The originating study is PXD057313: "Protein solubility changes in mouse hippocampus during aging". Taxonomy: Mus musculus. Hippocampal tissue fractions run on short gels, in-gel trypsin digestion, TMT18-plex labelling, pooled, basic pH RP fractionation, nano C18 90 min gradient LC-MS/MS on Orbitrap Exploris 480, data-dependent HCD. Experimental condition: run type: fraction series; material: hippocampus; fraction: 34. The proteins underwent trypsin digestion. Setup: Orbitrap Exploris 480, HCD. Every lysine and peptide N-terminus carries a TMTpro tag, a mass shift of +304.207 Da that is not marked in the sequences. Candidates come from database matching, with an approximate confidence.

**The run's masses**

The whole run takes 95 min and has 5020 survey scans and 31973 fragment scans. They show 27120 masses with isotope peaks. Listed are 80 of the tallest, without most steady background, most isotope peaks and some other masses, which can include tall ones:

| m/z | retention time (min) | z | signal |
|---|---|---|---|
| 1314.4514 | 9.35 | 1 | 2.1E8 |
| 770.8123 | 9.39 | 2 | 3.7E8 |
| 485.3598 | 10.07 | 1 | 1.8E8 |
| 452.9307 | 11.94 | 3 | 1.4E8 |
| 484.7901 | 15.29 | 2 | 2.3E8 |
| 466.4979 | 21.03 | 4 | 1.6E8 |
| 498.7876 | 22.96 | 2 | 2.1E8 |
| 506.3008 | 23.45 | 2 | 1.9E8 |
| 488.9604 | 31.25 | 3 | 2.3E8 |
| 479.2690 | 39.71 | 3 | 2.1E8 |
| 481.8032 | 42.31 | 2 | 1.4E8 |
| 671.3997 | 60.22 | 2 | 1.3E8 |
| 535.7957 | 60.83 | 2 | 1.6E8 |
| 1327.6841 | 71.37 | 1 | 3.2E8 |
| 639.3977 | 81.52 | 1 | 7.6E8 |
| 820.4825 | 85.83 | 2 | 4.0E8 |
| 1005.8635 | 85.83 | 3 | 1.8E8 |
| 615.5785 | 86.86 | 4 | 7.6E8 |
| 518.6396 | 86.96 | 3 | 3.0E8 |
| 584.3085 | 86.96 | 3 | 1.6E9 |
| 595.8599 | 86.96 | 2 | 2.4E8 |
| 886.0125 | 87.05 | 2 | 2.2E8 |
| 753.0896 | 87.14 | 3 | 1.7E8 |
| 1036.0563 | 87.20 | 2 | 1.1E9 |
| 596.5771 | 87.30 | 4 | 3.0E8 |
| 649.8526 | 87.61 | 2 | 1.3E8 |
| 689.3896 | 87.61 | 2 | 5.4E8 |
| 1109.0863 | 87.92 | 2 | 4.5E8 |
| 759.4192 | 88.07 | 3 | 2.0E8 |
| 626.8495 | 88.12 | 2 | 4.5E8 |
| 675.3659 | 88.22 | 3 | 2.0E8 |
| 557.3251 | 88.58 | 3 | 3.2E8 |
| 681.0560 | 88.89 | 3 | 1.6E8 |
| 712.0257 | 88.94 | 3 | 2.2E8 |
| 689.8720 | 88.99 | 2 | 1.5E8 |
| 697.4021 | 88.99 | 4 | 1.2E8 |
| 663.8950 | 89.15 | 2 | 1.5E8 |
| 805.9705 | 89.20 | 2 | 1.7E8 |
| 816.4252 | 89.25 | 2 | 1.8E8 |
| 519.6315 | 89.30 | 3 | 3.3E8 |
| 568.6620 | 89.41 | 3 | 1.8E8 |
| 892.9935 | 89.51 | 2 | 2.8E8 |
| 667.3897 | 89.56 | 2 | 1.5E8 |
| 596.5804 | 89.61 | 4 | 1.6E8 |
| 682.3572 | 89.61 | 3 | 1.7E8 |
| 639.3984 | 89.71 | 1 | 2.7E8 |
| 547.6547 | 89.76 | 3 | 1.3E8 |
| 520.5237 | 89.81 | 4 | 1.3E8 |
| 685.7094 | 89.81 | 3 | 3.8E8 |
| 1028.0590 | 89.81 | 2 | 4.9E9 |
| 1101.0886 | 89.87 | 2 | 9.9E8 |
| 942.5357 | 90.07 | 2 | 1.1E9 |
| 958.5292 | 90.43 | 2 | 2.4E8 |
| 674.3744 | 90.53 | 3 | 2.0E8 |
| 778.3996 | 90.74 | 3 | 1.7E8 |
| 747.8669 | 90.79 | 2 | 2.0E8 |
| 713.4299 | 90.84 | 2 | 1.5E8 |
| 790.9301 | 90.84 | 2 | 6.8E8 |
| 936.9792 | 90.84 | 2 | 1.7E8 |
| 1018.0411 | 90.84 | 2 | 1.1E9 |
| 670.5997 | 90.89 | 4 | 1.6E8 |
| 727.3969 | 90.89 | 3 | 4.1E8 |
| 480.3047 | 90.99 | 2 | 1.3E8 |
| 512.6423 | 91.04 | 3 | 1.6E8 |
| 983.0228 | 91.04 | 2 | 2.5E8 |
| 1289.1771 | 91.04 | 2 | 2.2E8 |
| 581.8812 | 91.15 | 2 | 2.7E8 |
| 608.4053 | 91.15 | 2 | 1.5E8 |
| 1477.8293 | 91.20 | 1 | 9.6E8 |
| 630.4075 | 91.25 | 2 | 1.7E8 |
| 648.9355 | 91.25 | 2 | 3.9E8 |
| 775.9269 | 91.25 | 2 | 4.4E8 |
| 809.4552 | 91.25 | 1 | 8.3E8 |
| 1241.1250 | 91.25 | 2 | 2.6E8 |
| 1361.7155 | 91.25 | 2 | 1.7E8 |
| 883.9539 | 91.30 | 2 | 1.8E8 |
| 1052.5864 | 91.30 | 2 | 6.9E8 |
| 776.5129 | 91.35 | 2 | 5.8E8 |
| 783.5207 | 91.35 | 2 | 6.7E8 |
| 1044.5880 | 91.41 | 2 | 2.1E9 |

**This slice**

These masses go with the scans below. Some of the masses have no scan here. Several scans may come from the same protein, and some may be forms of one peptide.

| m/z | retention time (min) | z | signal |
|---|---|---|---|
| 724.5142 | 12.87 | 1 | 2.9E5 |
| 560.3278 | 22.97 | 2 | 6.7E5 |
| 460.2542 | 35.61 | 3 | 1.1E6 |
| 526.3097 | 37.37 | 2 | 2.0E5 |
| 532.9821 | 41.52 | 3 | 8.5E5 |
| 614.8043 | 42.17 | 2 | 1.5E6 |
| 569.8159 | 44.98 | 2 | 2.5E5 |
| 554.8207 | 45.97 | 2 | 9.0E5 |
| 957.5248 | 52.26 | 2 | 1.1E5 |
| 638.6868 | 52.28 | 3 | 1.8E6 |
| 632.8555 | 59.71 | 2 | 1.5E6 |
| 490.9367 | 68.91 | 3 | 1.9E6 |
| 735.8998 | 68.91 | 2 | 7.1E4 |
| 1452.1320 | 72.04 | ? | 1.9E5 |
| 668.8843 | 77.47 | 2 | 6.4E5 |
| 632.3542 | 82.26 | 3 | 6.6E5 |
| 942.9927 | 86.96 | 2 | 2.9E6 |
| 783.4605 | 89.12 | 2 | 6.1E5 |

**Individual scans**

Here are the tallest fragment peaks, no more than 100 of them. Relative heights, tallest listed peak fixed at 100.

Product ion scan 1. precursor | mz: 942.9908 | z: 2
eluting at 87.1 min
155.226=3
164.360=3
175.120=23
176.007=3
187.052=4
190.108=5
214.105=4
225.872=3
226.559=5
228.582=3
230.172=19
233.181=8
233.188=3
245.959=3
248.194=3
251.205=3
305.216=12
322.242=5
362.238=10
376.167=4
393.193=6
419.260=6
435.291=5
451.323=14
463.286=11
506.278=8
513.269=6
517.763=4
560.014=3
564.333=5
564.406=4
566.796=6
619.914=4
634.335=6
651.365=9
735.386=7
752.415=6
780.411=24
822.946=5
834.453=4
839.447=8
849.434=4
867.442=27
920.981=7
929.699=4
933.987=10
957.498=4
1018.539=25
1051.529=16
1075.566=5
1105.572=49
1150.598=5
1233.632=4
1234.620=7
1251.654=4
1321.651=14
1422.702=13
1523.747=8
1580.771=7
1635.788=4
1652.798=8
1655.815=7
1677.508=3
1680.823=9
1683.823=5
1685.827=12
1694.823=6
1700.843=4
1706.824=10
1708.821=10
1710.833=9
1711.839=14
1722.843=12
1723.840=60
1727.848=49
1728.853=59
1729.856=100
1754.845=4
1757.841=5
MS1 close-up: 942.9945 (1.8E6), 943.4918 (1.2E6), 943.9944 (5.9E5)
Best hit: GTTSESPSVTQLSMR (confidence 99%)
From: Nuclear receptor coactivator 7 (Ncoa7, Q6DFV7)
Peaks accounted for: y_1 175.120; y_3 393.193; y_4 506.278; y_5 634.335; y_6 735.386; y_7 834.453; y_9 1018.539; y_10 1105.572; y_11 1234.620; y_12 1321.651; y_13 1422.702; y_14 1523.747; b_1 362.238; b_2 463.286; b_3 564.333; b_4 651.365; b_5 780.411; b_6 867.442; b_8 1051.529; b_9 1150.598; b_10 1251.654; y_3-NH3 376.167; b_6-H2O 849.434; b_10-H2O 1233.632; a_2 435.291; a_5 752.415; a_6 839.447; parent-H2O(2+) 933.987; internal-PSVTQ 513.269; tag ion 305.216

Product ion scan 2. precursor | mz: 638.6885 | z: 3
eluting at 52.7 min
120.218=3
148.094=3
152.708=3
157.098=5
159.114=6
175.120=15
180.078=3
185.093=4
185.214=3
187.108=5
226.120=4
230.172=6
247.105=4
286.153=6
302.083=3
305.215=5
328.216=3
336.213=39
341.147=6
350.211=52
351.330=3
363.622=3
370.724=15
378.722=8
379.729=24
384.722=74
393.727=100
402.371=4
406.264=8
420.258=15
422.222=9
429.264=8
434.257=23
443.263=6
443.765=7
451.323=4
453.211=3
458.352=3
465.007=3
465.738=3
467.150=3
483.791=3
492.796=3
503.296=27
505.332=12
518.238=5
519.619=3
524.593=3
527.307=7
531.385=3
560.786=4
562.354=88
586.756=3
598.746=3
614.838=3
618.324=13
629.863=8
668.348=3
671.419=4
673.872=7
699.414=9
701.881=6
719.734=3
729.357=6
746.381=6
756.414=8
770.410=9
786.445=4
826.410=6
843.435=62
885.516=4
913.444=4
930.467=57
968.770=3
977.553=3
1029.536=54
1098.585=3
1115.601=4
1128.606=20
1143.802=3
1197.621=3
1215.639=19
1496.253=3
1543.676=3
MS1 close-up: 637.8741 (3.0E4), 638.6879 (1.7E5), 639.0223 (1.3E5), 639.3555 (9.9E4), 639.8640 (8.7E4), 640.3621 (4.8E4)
Best hit: TVGHSVVSPQDTVQR (confidence 99%)
From: Phosphomannomutase 1 (Pmm1, O35621)
Peaks accounted for: y_1 175.120; y_4 503.296; y_5 618.324; y_6 746.381; y_7 843.435; y_7(2+) 422.222; y_8 930.467; y_8(2+) 465.738; y_9 1029.536; y_10 1128.606; y_11 1215.639; b_1 406.264; b_2 505.332; b_3 562.354; b_4 699.414; b_4(2+) 350.211; b_5 786.445; b_5(2+) 393.727; b_6 885.516; b_6(2+) 443.263; b_7(2+) 492.796; y_2-NH3 286.153; y_6-NH3 729.357; y_7-NH3 826.410; y_8-NH3 913.444; y_11-H2O 1197.621; b_5-H2O(2+) 384.722; b_6-H2O(2+) 434.257; b_7-H2O(2+) 483.791; b_8-H2O(2+) 527.307; a_4 671.419; internal-VG 157.098; internal-SV-CO 159.114; internal-SP 185.093; internal-SV 187.108; internal-PQ 226.120; internal-PQD 341.147; tag ion 305.215

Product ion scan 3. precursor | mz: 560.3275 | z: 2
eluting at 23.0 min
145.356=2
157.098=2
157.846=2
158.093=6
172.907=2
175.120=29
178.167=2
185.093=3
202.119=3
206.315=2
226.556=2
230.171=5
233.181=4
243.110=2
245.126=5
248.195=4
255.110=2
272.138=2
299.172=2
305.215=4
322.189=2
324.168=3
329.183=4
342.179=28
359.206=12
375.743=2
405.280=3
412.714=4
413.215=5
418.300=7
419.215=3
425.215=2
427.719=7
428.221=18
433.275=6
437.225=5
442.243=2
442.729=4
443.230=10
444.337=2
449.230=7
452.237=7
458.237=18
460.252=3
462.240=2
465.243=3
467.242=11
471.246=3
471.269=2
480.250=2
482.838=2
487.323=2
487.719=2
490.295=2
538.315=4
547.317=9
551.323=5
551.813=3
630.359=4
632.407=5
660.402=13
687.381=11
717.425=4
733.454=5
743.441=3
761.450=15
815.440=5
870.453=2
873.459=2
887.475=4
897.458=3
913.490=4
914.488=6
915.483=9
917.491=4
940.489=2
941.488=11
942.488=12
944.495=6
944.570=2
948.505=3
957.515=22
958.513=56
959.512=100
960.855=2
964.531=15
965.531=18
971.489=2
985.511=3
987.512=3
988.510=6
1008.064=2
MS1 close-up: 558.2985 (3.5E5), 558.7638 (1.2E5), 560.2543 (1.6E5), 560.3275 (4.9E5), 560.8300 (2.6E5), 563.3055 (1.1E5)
Best hit: QGGLTPSR (confidence 99%)
From: Neuron navigator 1 (Nav1, Q8CH77)
Peaks accounted for: y_1 175.120; y_3 359.206; y_4 460.252; y_6 630.359; y_7 687.381; b_1 433.275; b_2 490.295; b_3 547.317; b_4 660.402; b_5 761.450; y_1-NH3 158.093; y_2-NH3 245.126; y_3-NH3 342.179; y_4-H2O 442.243; y_4-NH3 443.230; b_5-H2O 743.441; a_1 405.280; a_4 632.407; a_5 733.454; parent-H2O(2+) 551.323; parent-NH3(2+) 551.813; internal-GGLT 329.183; tag ion 305.215

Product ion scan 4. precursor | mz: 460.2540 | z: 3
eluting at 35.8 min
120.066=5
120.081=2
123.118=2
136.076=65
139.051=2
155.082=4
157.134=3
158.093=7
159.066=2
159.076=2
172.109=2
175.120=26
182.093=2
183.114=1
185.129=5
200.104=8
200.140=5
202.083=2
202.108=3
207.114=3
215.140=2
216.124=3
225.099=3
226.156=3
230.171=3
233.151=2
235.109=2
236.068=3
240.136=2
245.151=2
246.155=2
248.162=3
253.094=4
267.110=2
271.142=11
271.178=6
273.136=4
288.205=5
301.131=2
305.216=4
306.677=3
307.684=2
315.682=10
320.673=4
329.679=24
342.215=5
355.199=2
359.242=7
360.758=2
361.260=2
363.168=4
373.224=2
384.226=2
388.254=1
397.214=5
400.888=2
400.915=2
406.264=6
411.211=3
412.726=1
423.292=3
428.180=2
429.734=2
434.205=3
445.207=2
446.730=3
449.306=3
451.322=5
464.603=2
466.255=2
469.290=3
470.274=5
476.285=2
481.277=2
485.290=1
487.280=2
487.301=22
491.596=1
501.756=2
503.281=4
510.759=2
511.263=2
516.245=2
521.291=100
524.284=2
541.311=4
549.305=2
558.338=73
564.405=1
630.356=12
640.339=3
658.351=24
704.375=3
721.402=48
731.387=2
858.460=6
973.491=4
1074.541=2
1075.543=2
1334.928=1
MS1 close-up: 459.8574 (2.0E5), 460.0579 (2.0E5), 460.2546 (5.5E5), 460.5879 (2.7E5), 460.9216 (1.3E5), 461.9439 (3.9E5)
Best hit: TDHYAQALR (confidence 99%)
From: Protein arginine N-methyltransferase 7 (Prmt7, Q922X9)
Peaks accounted for: y_1 175.120; y_2 288.205; y_3 359.242; y_4 487.301; y_5 558.338; y_6 721.402; y_7 858.460; y_7(2+) 429.734; y_8 973.491; b_1 406.264; b_2 521.291; b_3 658.351; b_3(2+) 329.679; b_4(2+) 411.211; b_5(2+) 446.730; b_6(2+) 510.759; y_1-NH3 158.093; y_2-NH3 271.178; y_3-NH3 342.215; y_4-H2O 469.290; y_4-NH3 470.274; y_5-NH3 541.311; y_6-NH3 704.375; b_2-H2O 503.281; b_3-H2O 640.339; b_3-H2O(2+) 320.673; b_6-H2O(2+) 501.756; a_3 630.356; internal-AL-CO 157.134; internal-AQ-CO 172.109; internal-AL 185.129; internal-AQ 200.104; internal-YA-CO 207.114; internal-DH-CO 225.099; internal-YA 235.109; internal-DH 253.094; internal-AQA 271.142; internal-HY-CO 273.136; internal-HY 301.131; internal-YAQ 363.168; internal-AQAL 384.226; internal-YAQA 434.205; imm(Y) 136.076; tag ion 305.216; b_6(2+) M+1 511.263

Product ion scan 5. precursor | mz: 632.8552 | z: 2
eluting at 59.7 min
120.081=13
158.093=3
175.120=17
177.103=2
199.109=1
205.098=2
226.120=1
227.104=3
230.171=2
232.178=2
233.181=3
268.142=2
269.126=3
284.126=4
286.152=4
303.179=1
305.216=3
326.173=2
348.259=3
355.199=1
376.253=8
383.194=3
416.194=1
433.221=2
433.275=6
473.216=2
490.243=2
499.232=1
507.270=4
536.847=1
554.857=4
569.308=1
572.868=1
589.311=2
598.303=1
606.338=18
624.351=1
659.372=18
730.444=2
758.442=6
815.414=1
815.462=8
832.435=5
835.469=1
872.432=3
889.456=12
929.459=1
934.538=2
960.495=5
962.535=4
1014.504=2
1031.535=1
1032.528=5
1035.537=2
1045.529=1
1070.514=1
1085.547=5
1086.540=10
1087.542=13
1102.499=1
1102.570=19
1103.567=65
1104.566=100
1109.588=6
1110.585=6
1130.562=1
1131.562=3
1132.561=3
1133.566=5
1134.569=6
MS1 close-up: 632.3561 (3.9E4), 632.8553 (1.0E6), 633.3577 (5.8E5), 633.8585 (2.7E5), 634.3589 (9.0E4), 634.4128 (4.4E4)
Best hit: APSPASFQR (confidence 95%)
From: AT-rich interactive domain-containing protein 1B (Arid1b, E9Q4N7)
Peaks accounted for: y_1 175.120; y_2 303.179; y_8 889.456; b_1 376.253; b_6 815.462; b_7 962.535; y_1-NH3 158.093; y_2-NH3 286.152; y_3-NH3 433.221; y_8-NH3 872.432; a_1 348.259; a_7 934.538; imm(F) 120.081; tag ion 305.216

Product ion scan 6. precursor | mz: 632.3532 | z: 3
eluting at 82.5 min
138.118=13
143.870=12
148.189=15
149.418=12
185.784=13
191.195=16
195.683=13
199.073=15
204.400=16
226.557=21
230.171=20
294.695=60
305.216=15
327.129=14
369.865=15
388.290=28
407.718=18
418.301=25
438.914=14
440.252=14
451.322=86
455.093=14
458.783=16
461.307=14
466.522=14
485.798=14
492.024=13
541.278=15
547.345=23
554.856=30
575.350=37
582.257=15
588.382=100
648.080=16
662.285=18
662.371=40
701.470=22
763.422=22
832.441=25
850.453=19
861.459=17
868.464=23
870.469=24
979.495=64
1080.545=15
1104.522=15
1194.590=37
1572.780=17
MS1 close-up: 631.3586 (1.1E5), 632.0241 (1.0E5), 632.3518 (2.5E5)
Best hit: LEDTSETNLHK (confidence 99%)
From: Ubiquinol-cytochrome c reductase complex assembly factor 5 (Uqcc5, Q8C1Q6)
Peaks accounted for: y_1 451.322; y_2 588.382; y_2(2+) 294.695; y_3 701.470; y_5(2+) 458.783; b_1 418.301; b_2 547.345; b_3 662.371; b_4 763.422; b_5 850.453; b_6 979.495; b_7 1080.545; b_8 1194.590; b_5-H2O 832.441; tag ion 305.216

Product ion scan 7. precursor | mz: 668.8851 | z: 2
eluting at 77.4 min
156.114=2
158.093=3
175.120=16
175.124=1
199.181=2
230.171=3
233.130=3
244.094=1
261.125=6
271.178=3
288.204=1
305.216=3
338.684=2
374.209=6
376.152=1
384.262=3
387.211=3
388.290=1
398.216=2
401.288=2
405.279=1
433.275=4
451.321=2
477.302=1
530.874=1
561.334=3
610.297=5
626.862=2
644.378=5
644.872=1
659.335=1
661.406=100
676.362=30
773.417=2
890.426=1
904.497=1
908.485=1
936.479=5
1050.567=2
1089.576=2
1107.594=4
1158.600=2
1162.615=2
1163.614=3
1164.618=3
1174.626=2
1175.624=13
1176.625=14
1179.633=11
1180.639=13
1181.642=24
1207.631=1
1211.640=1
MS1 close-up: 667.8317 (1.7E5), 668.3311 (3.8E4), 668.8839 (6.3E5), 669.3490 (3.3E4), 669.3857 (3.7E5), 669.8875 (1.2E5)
Best hit: QQDPYLLR (confidence 99%)
From: Transducin beta-like protein 2 (Tbl2, Q9R099)
Peaks accounted for: y_1 175.120; y_2 288.204; y_3 401.288; y_5 661.406; y_7 904.497; b_1 433.275; b_2 561.334; b_3 676.362; b_4 773.417; b_5 936.479; y_1-NH3 158.093; y_2-NH3 271.178; y_3-NH3 384.262; y_5-NH3 644.378; b_3-NH3 659.335; a_1 405.279; a_5 908.485; internal-PY-CO 233.130; internal-QD 244.094; internal-PY 261.125; internal-PYL 374.209; internal-DPY 376.152; tag ion 305.216

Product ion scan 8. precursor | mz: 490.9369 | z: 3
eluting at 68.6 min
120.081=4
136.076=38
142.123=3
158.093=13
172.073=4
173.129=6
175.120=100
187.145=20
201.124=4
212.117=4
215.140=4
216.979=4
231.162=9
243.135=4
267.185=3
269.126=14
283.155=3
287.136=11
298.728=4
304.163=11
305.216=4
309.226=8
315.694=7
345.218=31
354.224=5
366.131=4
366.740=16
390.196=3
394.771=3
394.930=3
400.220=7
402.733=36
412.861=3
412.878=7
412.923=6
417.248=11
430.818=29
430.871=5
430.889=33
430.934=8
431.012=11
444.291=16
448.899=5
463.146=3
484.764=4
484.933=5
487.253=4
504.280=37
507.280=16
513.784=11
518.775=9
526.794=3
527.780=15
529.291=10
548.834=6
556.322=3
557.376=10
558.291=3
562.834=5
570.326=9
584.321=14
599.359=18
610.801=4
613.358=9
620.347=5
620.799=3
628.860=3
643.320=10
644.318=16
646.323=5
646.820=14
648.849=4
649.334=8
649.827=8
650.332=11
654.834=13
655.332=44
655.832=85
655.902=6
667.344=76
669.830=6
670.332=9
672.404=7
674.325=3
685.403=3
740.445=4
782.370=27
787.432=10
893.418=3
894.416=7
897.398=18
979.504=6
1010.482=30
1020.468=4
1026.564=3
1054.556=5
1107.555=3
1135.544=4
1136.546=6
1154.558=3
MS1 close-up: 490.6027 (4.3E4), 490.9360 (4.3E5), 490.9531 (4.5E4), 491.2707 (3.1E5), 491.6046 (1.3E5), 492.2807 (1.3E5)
Best hit: RLDDYSLER (confidence 99%)
From: Voltage-dependent P/Q-type calcium channel subunit alpha-1A (Cacna1a, P97445)
Peaks accounted for: y_1 175.120; y_2 304.163; y_3 417.248; y_4 504.280; y_5 667.344; y_6 782.370; y_7 897.398; y_8 1010.482; b_1(2+) 231.162; b_3(2+) 345.218; b_4(2+) 402.733; b_6 1054.556; b_6(2+) 527.780; b_7(2+) 584.321; b_8(2+) 648.849; y_1-NH3 158.093; y_2-NH3 287.136; y_3-NH3 400.220; y_4-NH3 487.253; y_5-H2O 649.334; b_2-NH3 557.376; b_3-NH3 672.404; b_4-NH3 787.432; b_6-H2O(2+) 518.775; a_6 1026.564; parent-H2O(3+) 484.933; internal-SL-CO 173.129; internal-SL 201.124; internal-LE-CO 215.140; internal-LE 243.135; internal-DYS 366.131; imm(Y) 136.076; tag ion 305.216

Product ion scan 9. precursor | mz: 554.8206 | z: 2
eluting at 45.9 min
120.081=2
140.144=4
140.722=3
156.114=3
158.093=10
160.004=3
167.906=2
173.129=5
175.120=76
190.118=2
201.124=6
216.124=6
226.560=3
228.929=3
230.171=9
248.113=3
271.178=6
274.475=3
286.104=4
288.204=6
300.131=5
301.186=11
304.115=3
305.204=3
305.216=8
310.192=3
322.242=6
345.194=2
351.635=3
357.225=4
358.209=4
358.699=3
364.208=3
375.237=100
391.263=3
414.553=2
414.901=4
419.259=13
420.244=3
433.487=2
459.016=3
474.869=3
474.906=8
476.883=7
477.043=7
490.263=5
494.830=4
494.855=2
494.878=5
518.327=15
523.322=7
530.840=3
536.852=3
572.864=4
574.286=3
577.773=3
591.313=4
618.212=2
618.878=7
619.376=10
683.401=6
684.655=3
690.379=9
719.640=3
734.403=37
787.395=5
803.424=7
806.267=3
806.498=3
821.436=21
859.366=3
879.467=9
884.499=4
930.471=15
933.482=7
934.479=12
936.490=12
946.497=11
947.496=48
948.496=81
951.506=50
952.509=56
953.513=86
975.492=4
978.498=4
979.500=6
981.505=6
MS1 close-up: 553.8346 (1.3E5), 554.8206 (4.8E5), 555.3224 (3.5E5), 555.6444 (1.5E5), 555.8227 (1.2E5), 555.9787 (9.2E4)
Best hit: NVTDSLR (confidence 99%)
From: Oxysterol-binding protein-related protein 11 (Osbpl11, Q8CI95)
Peaks accounted for: y_1 175.120; y_2 288.204; y_3 375.237; y_4 490.263; y_5 591.313; y_6 690.379; b_1 419.259; b_2 518.327; b_3 619.376; b_4 734.403; b_5 821.436; y_1-NH3 158.093; y_2-NH3 271.178; y_3-H2O 357.225; y_3-NH3 358.209; y_5-NH3 574.286; b_5-H2O 803.424; a_1 391.263; internal-TDS-H2O 286.104; internal-TDS 304.115; tag ion 305.216

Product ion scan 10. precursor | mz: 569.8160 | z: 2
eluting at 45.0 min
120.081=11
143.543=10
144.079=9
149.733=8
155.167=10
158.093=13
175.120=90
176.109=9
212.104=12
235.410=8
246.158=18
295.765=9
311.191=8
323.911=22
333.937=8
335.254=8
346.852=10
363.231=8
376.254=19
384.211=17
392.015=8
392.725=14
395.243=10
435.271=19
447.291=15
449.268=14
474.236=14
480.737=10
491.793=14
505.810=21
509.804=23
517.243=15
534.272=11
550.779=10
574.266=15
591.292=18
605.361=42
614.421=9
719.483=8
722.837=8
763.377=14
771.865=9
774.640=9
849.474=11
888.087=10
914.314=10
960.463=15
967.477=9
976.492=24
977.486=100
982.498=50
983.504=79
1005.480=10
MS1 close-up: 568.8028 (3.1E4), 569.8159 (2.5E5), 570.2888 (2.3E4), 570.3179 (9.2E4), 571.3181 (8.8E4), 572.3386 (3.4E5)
Best hit: AATGPFDR (confidence 99%)
From: Tropomodulin-2 (Tmod2, Q9JKK7)
Peaks accounted for: y_1 175.120; y_4 534.272; y_5 591.292; y_7 763.377; b_1 376.254; b_2 447.291; b_4 605.361; y_1-NH3 158.093; y_4-NH3 517.243; y_5-NH3 574.266; imm(F) 120.081

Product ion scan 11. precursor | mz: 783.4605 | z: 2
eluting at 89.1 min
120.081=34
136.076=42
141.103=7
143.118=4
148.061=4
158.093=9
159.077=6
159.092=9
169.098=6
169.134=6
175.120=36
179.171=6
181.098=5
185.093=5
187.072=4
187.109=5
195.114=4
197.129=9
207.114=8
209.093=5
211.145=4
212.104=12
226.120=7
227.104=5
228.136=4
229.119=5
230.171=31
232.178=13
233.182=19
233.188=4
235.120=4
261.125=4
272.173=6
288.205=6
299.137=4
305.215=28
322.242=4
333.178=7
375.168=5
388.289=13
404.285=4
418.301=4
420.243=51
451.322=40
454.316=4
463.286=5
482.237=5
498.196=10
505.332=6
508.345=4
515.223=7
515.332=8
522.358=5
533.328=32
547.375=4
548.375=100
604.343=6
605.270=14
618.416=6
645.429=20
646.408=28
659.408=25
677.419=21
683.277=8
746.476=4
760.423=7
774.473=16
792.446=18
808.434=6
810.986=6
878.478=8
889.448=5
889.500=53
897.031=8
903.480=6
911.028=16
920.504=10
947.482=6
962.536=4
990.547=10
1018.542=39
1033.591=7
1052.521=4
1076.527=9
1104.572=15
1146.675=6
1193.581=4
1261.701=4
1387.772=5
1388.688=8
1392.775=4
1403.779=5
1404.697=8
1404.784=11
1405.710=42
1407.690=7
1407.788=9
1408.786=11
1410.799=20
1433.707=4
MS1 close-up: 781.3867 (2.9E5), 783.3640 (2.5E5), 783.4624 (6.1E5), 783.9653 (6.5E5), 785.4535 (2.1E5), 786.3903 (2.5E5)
Best hit: DLLQDEPK (confidence 99%)
From: Vacuolar protein sorting-associated protein 37D (Vps37d, Q810I0)
Peaks accounted for: y_1 451.322; y_2 548.375; y_3 677.419; y_4 792.446; y_5 920.504; y_6 1033.591; y_7 1146.675; b_1 420.243; b_2 533.328; b_3 646.408; b_4 774.473; b_5 889.500; b_6 1018.542; y_3-H2O 659.408; y_5-NH3 903.480; a_2 505.332; a_3 618.416; a_4 746.476; a_6 990.547; tag ion 305.215

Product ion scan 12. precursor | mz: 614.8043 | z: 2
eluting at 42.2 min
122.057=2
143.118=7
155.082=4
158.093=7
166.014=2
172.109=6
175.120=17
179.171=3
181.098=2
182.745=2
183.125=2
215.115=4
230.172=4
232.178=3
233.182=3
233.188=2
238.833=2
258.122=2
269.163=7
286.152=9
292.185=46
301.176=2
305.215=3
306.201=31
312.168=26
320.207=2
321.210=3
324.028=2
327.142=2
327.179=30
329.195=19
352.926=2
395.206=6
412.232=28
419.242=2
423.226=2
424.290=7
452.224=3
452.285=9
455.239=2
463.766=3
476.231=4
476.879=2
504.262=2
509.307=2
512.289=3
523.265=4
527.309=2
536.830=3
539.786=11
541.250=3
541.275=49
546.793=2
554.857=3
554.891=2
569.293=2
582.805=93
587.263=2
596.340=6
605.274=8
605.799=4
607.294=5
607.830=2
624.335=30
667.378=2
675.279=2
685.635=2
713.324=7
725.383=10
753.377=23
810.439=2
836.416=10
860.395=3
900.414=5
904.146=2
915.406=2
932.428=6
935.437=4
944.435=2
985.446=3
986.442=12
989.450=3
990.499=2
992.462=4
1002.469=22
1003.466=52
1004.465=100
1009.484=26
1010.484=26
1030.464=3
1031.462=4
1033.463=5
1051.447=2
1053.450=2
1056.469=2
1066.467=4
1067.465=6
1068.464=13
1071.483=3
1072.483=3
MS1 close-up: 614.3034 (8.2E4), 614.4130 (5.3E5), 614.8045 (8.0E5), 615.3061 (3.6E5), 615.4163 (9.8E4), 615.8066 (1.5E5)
Best hit: FGDEM[+15.9949]PGR (confidence 99%)
From: Voltage-dependent P/Q-type calcium channel subunit alpha-1A (Cacna1a, P97445)
Peaks accounted for: y_1 175.120; y_3 329.195; y_4 476.231; y_5 605.274; b_1 452.285; b_2 509.307; b_3 624.335; b_4 753.377; b_5 900.414; y_1-NH3 158.093; y_2-NH3 215.115; y_3-NH3 312.168; y_4-CH4SO 412.232; y_5-CH4SO 541.275; y_5-H2O 587.263; y_7-CH4SO 713.324; b_5-CH4SO 836.416; a_1 424.290; a_3 596.340; a_4 725.383; parent-CH4SO(2+) 582.805; parent-H2O(2+) 605.799; tag ion 305.215

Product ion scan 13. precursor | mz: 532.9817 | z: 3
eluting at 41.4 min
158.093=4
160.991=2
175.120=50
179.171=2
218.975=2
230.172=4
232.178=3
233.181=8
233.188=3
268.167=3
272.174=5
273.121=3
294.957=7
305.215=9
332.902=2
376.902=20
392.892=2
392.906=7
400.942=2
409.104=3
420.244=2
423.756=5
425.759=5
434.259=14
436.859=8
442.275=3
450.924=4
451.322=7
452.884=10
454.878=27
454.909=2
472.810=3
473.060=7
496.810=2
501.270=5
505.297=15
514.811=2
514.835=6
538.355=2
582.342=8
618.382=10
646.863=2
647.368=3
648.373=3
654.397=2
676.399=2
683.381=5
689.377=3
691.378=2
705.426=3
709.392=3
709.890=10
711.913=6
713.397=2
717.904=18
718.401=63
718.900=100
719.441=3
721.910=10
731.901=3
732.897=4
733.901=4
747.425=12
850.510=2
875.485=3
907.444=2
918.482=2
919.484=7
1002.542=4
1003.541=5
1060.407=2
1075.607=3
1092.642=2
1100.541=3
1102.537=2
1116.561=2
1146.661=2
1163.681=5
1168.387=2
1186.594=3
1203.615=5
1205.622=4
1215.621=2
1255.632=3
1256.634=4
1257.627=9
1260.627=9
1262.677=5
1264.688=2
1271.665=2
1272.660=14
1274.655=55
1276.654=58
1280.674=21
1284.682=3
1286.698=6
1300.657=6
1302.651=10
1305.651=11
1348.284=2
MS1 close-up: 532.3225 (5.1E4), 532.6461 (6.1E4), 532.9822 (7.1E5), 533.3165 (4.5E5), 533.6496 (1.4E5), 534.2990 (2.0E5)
Best hit: EALEQKDR (confidence 99%)
From: Tropomodulin-2 (Tmod2, Q9JKK7)
Peaks accounted for: y_1 175.120; y_4 850.510; y_4(2+) 425.759; y_6 1092.642; y_7 1163.681; y_7(2+) 582.342; b_1 434.259; b_2 505.297; b_3 618.382; b_4 747.425; b_5 875.485; b_6(2+) 654.397; b_7(2+) 711.913; y_1-NH3 158.093; y_2-NH3 273.121; y_3-NH3 705.426; y_6-NH3 1075.607; y_7-NH3 1146.661; tag ion 305.215

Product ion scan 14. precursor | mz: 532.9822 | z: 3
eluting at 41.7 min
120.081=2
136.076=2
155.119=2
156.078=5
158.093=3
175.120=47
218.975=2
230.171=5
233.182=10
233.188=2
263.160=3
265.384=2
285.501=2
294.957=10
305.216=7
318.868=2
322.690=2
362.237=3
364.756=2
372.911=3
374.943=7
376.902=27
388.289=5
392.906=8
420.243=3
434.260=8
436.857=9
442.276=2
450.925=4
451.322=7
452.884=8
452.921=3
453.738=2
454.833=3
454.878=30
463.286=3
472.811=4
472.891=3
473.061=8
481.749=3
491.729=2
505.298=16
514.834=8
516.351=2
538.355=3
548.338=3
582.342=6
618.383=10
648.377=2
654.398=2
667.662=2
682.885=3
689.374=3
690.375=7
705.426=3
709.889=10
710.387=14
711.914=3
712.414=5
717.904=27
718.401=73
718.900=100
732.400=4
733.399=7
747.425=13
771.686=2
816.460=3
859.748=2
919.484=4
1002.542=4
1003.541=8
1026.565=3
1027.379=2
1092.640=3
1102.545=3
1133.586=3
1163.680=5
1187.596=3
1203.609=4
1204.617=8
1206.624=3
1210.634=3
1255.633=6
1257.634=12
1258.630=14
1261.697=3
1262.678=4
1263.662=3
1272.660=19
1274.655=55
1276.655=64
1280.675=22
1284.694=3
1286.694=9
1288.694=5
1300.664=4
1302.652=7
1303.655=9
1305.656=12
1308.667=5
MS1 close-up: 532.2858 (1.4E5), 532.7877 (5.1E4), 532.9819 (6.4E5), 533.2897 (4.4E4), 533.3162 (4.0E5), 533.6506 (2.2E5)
Same precursor as scan 13 and at about the same time. Recurring here: scan 13's b_3, b_4, b_6(2+), b_7(2+), y_1, y_6, y_7 and y_7(2+).
Best hit: EALEQKDR (confidence 90%)
From: Tropomodulin-2 (Tmod2, Q9JKK7)
Peaks accounted for: y_1 175.120; y_6 1092.640; y_7 1163.680; y_7(2+) 582.342; b_1 434.260; b_2 505.298; b_3 618.383; b_4 747.425; b_6(2+) 654.398; b_7(2+) 711.914; y_1-NH3 158.093; y_3-NH3 705.426; tag ion 305.216; b_7(2+) M+1 712.414

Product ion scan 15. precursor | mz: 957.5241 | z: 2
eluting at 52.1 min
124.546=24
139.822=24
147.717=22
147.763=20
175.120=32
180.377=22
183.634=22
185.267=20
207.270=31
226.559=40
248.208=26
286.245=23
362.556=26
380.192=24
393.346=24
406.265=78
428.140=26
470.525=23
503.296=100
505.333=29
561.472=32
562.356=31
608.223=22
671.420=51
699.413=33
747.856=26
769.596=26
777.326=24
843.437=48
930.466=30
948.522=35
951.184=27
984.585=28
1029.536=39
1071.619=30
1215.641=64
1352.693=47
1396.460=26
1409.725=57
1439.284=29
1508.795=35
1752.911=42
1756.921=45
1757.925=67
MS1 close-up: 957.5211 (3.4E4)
The same neutral mass as scan 2, at another charge. The peaks in common include that scan's b_3, b_4, y_1, y_4, y_7, y_8, y_9 and y_11.
Best hit: TVGHSVVSPQDTVQR (confidence 99%)
From: Phosphomannomutase 1 (Pmm1, O35621)
Peaks accounted for: y_1 175.120; y_4 503.296; y_7 843.437; y_8 930.466; y_9 1029.536; y_11 1215.641; y_12 1352.693; y_13 1409.725; y_14 1508.795; b_1 406.265; b_2 505.333; b_3 562.356; b_4 699.413; b_7 984.585; b_8 1071.619; a_4 671.420; parent-H2O(2+) 948.522

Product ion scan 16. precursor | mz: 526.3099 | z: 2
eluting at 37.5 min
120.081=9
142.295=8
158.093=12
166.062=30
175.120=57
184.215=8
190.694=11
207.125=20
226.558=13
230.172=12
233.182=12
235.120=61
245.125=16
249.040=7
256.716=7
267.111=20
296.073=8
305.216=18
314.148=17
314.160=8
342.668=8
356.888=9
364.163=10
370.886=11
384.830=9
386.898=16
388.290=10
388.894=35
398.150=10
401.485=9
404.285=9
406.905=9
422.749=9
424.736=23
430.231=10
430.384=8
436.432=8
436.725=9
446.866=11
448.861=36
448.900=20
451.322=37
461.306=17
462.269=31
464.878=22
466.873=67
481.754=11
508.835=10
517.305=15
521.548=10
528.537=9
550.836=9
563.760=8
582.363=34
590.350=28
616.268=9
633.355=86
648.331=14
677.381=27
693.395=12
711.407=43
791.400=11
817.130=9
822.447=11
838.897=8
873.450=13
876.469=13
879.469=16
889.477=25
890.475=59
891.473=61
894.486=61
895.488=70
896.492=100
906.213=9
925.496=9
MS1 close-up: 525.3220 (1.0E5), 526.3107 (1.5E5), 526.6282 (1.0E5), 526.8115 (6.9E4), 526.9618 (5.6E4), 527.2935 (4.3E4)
Best hit: VGESLSR (confidence 90%)
From: Nicotinamide/nicotinic acid mononucleotide adenylyltransferase 2 (Nmnat2, Q8BNJ3)
Peaks accounted for: y_1 175.120; y_4 462.269; y_6 648.331; b_1 404.285; b_2 461.306; b_3 590.350; b_4 677.381; y_1-NH3 158.093; y_2-NH3 245.125; parent-H2O(2+) 517.305; tag ion 305.216

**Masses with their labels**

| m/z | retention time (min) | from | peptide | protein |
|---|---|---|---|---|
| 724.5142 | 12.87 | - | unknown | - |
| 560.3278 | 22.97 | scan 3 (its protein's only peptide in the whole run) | QGGLTPSR | Nav1 (rests on one peptide) |
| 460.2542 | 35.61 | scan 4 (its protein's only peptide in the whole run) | TDHYAQALR | Prmt7 (rests on one peptide) |
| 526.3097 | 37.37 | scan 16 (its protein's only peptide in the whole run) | VGESLSR | Nmnat2 (rests on one peptide) |
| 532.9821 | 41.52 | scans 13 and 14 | EALEQKDR | Tmod2 |
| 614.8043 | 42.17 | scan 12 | FGDEM[+15.9949]PGR | Cacna1a |
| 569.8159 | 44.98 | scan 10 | AATGPFDR | Tmod2 |
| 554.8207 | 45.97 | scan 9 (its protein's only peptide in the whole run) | NVTDSLR | Osbpl11 (rests on one peptide) |
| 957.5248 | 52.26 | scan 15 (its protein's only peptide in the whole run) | TVGHSVVSPQDTVQR | Pmm1 (rests on one peptide) |
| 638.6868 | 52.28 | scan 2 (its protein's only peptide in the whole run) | TVGHSVVSPQDTVQR | Pmm1 (rests on one peptide) |
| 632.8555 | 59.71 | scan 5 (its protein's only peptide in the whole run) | APSPASFQR | Arid1b (rests on one peptide) |
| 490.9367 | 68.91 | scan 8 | RLDDYSLER | Cacna1a |
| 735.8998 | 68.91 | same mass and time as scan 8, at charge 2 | RLDDYSLER | Cacna1a |
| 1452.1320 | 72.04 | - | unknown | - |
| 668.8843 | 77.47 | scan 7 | QQDPYLLR | Tbl2 |
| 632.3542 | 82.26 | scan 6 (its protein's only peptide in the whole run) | LEDTSETNLHK | Uqcc5 (rests on one peptide) |
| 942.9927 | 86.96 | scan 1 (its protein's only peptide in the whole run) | GTTSESPSVTQLSMR | Ncoa7 (rests on one peptide) |
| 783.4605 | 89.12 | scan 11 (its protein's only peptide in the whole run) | DLLQDEPK | Vps37d (rests on one peptide) |

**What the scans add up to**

- Scans 8 and 12: 2 peptides of Voltage-dependent P/Q-type calcium channel subunit alpha-1A (Cacna1a, P97445). These scans cover residues 4-11 and 2086-2094 of its 2368 residues.
- Scans 10, 13 and 14: 2 peptides of Tropomodulin-2 (Tmod2, Q9JKK7). These scans cover residues 59-66 and 76-83 of its 351 residues.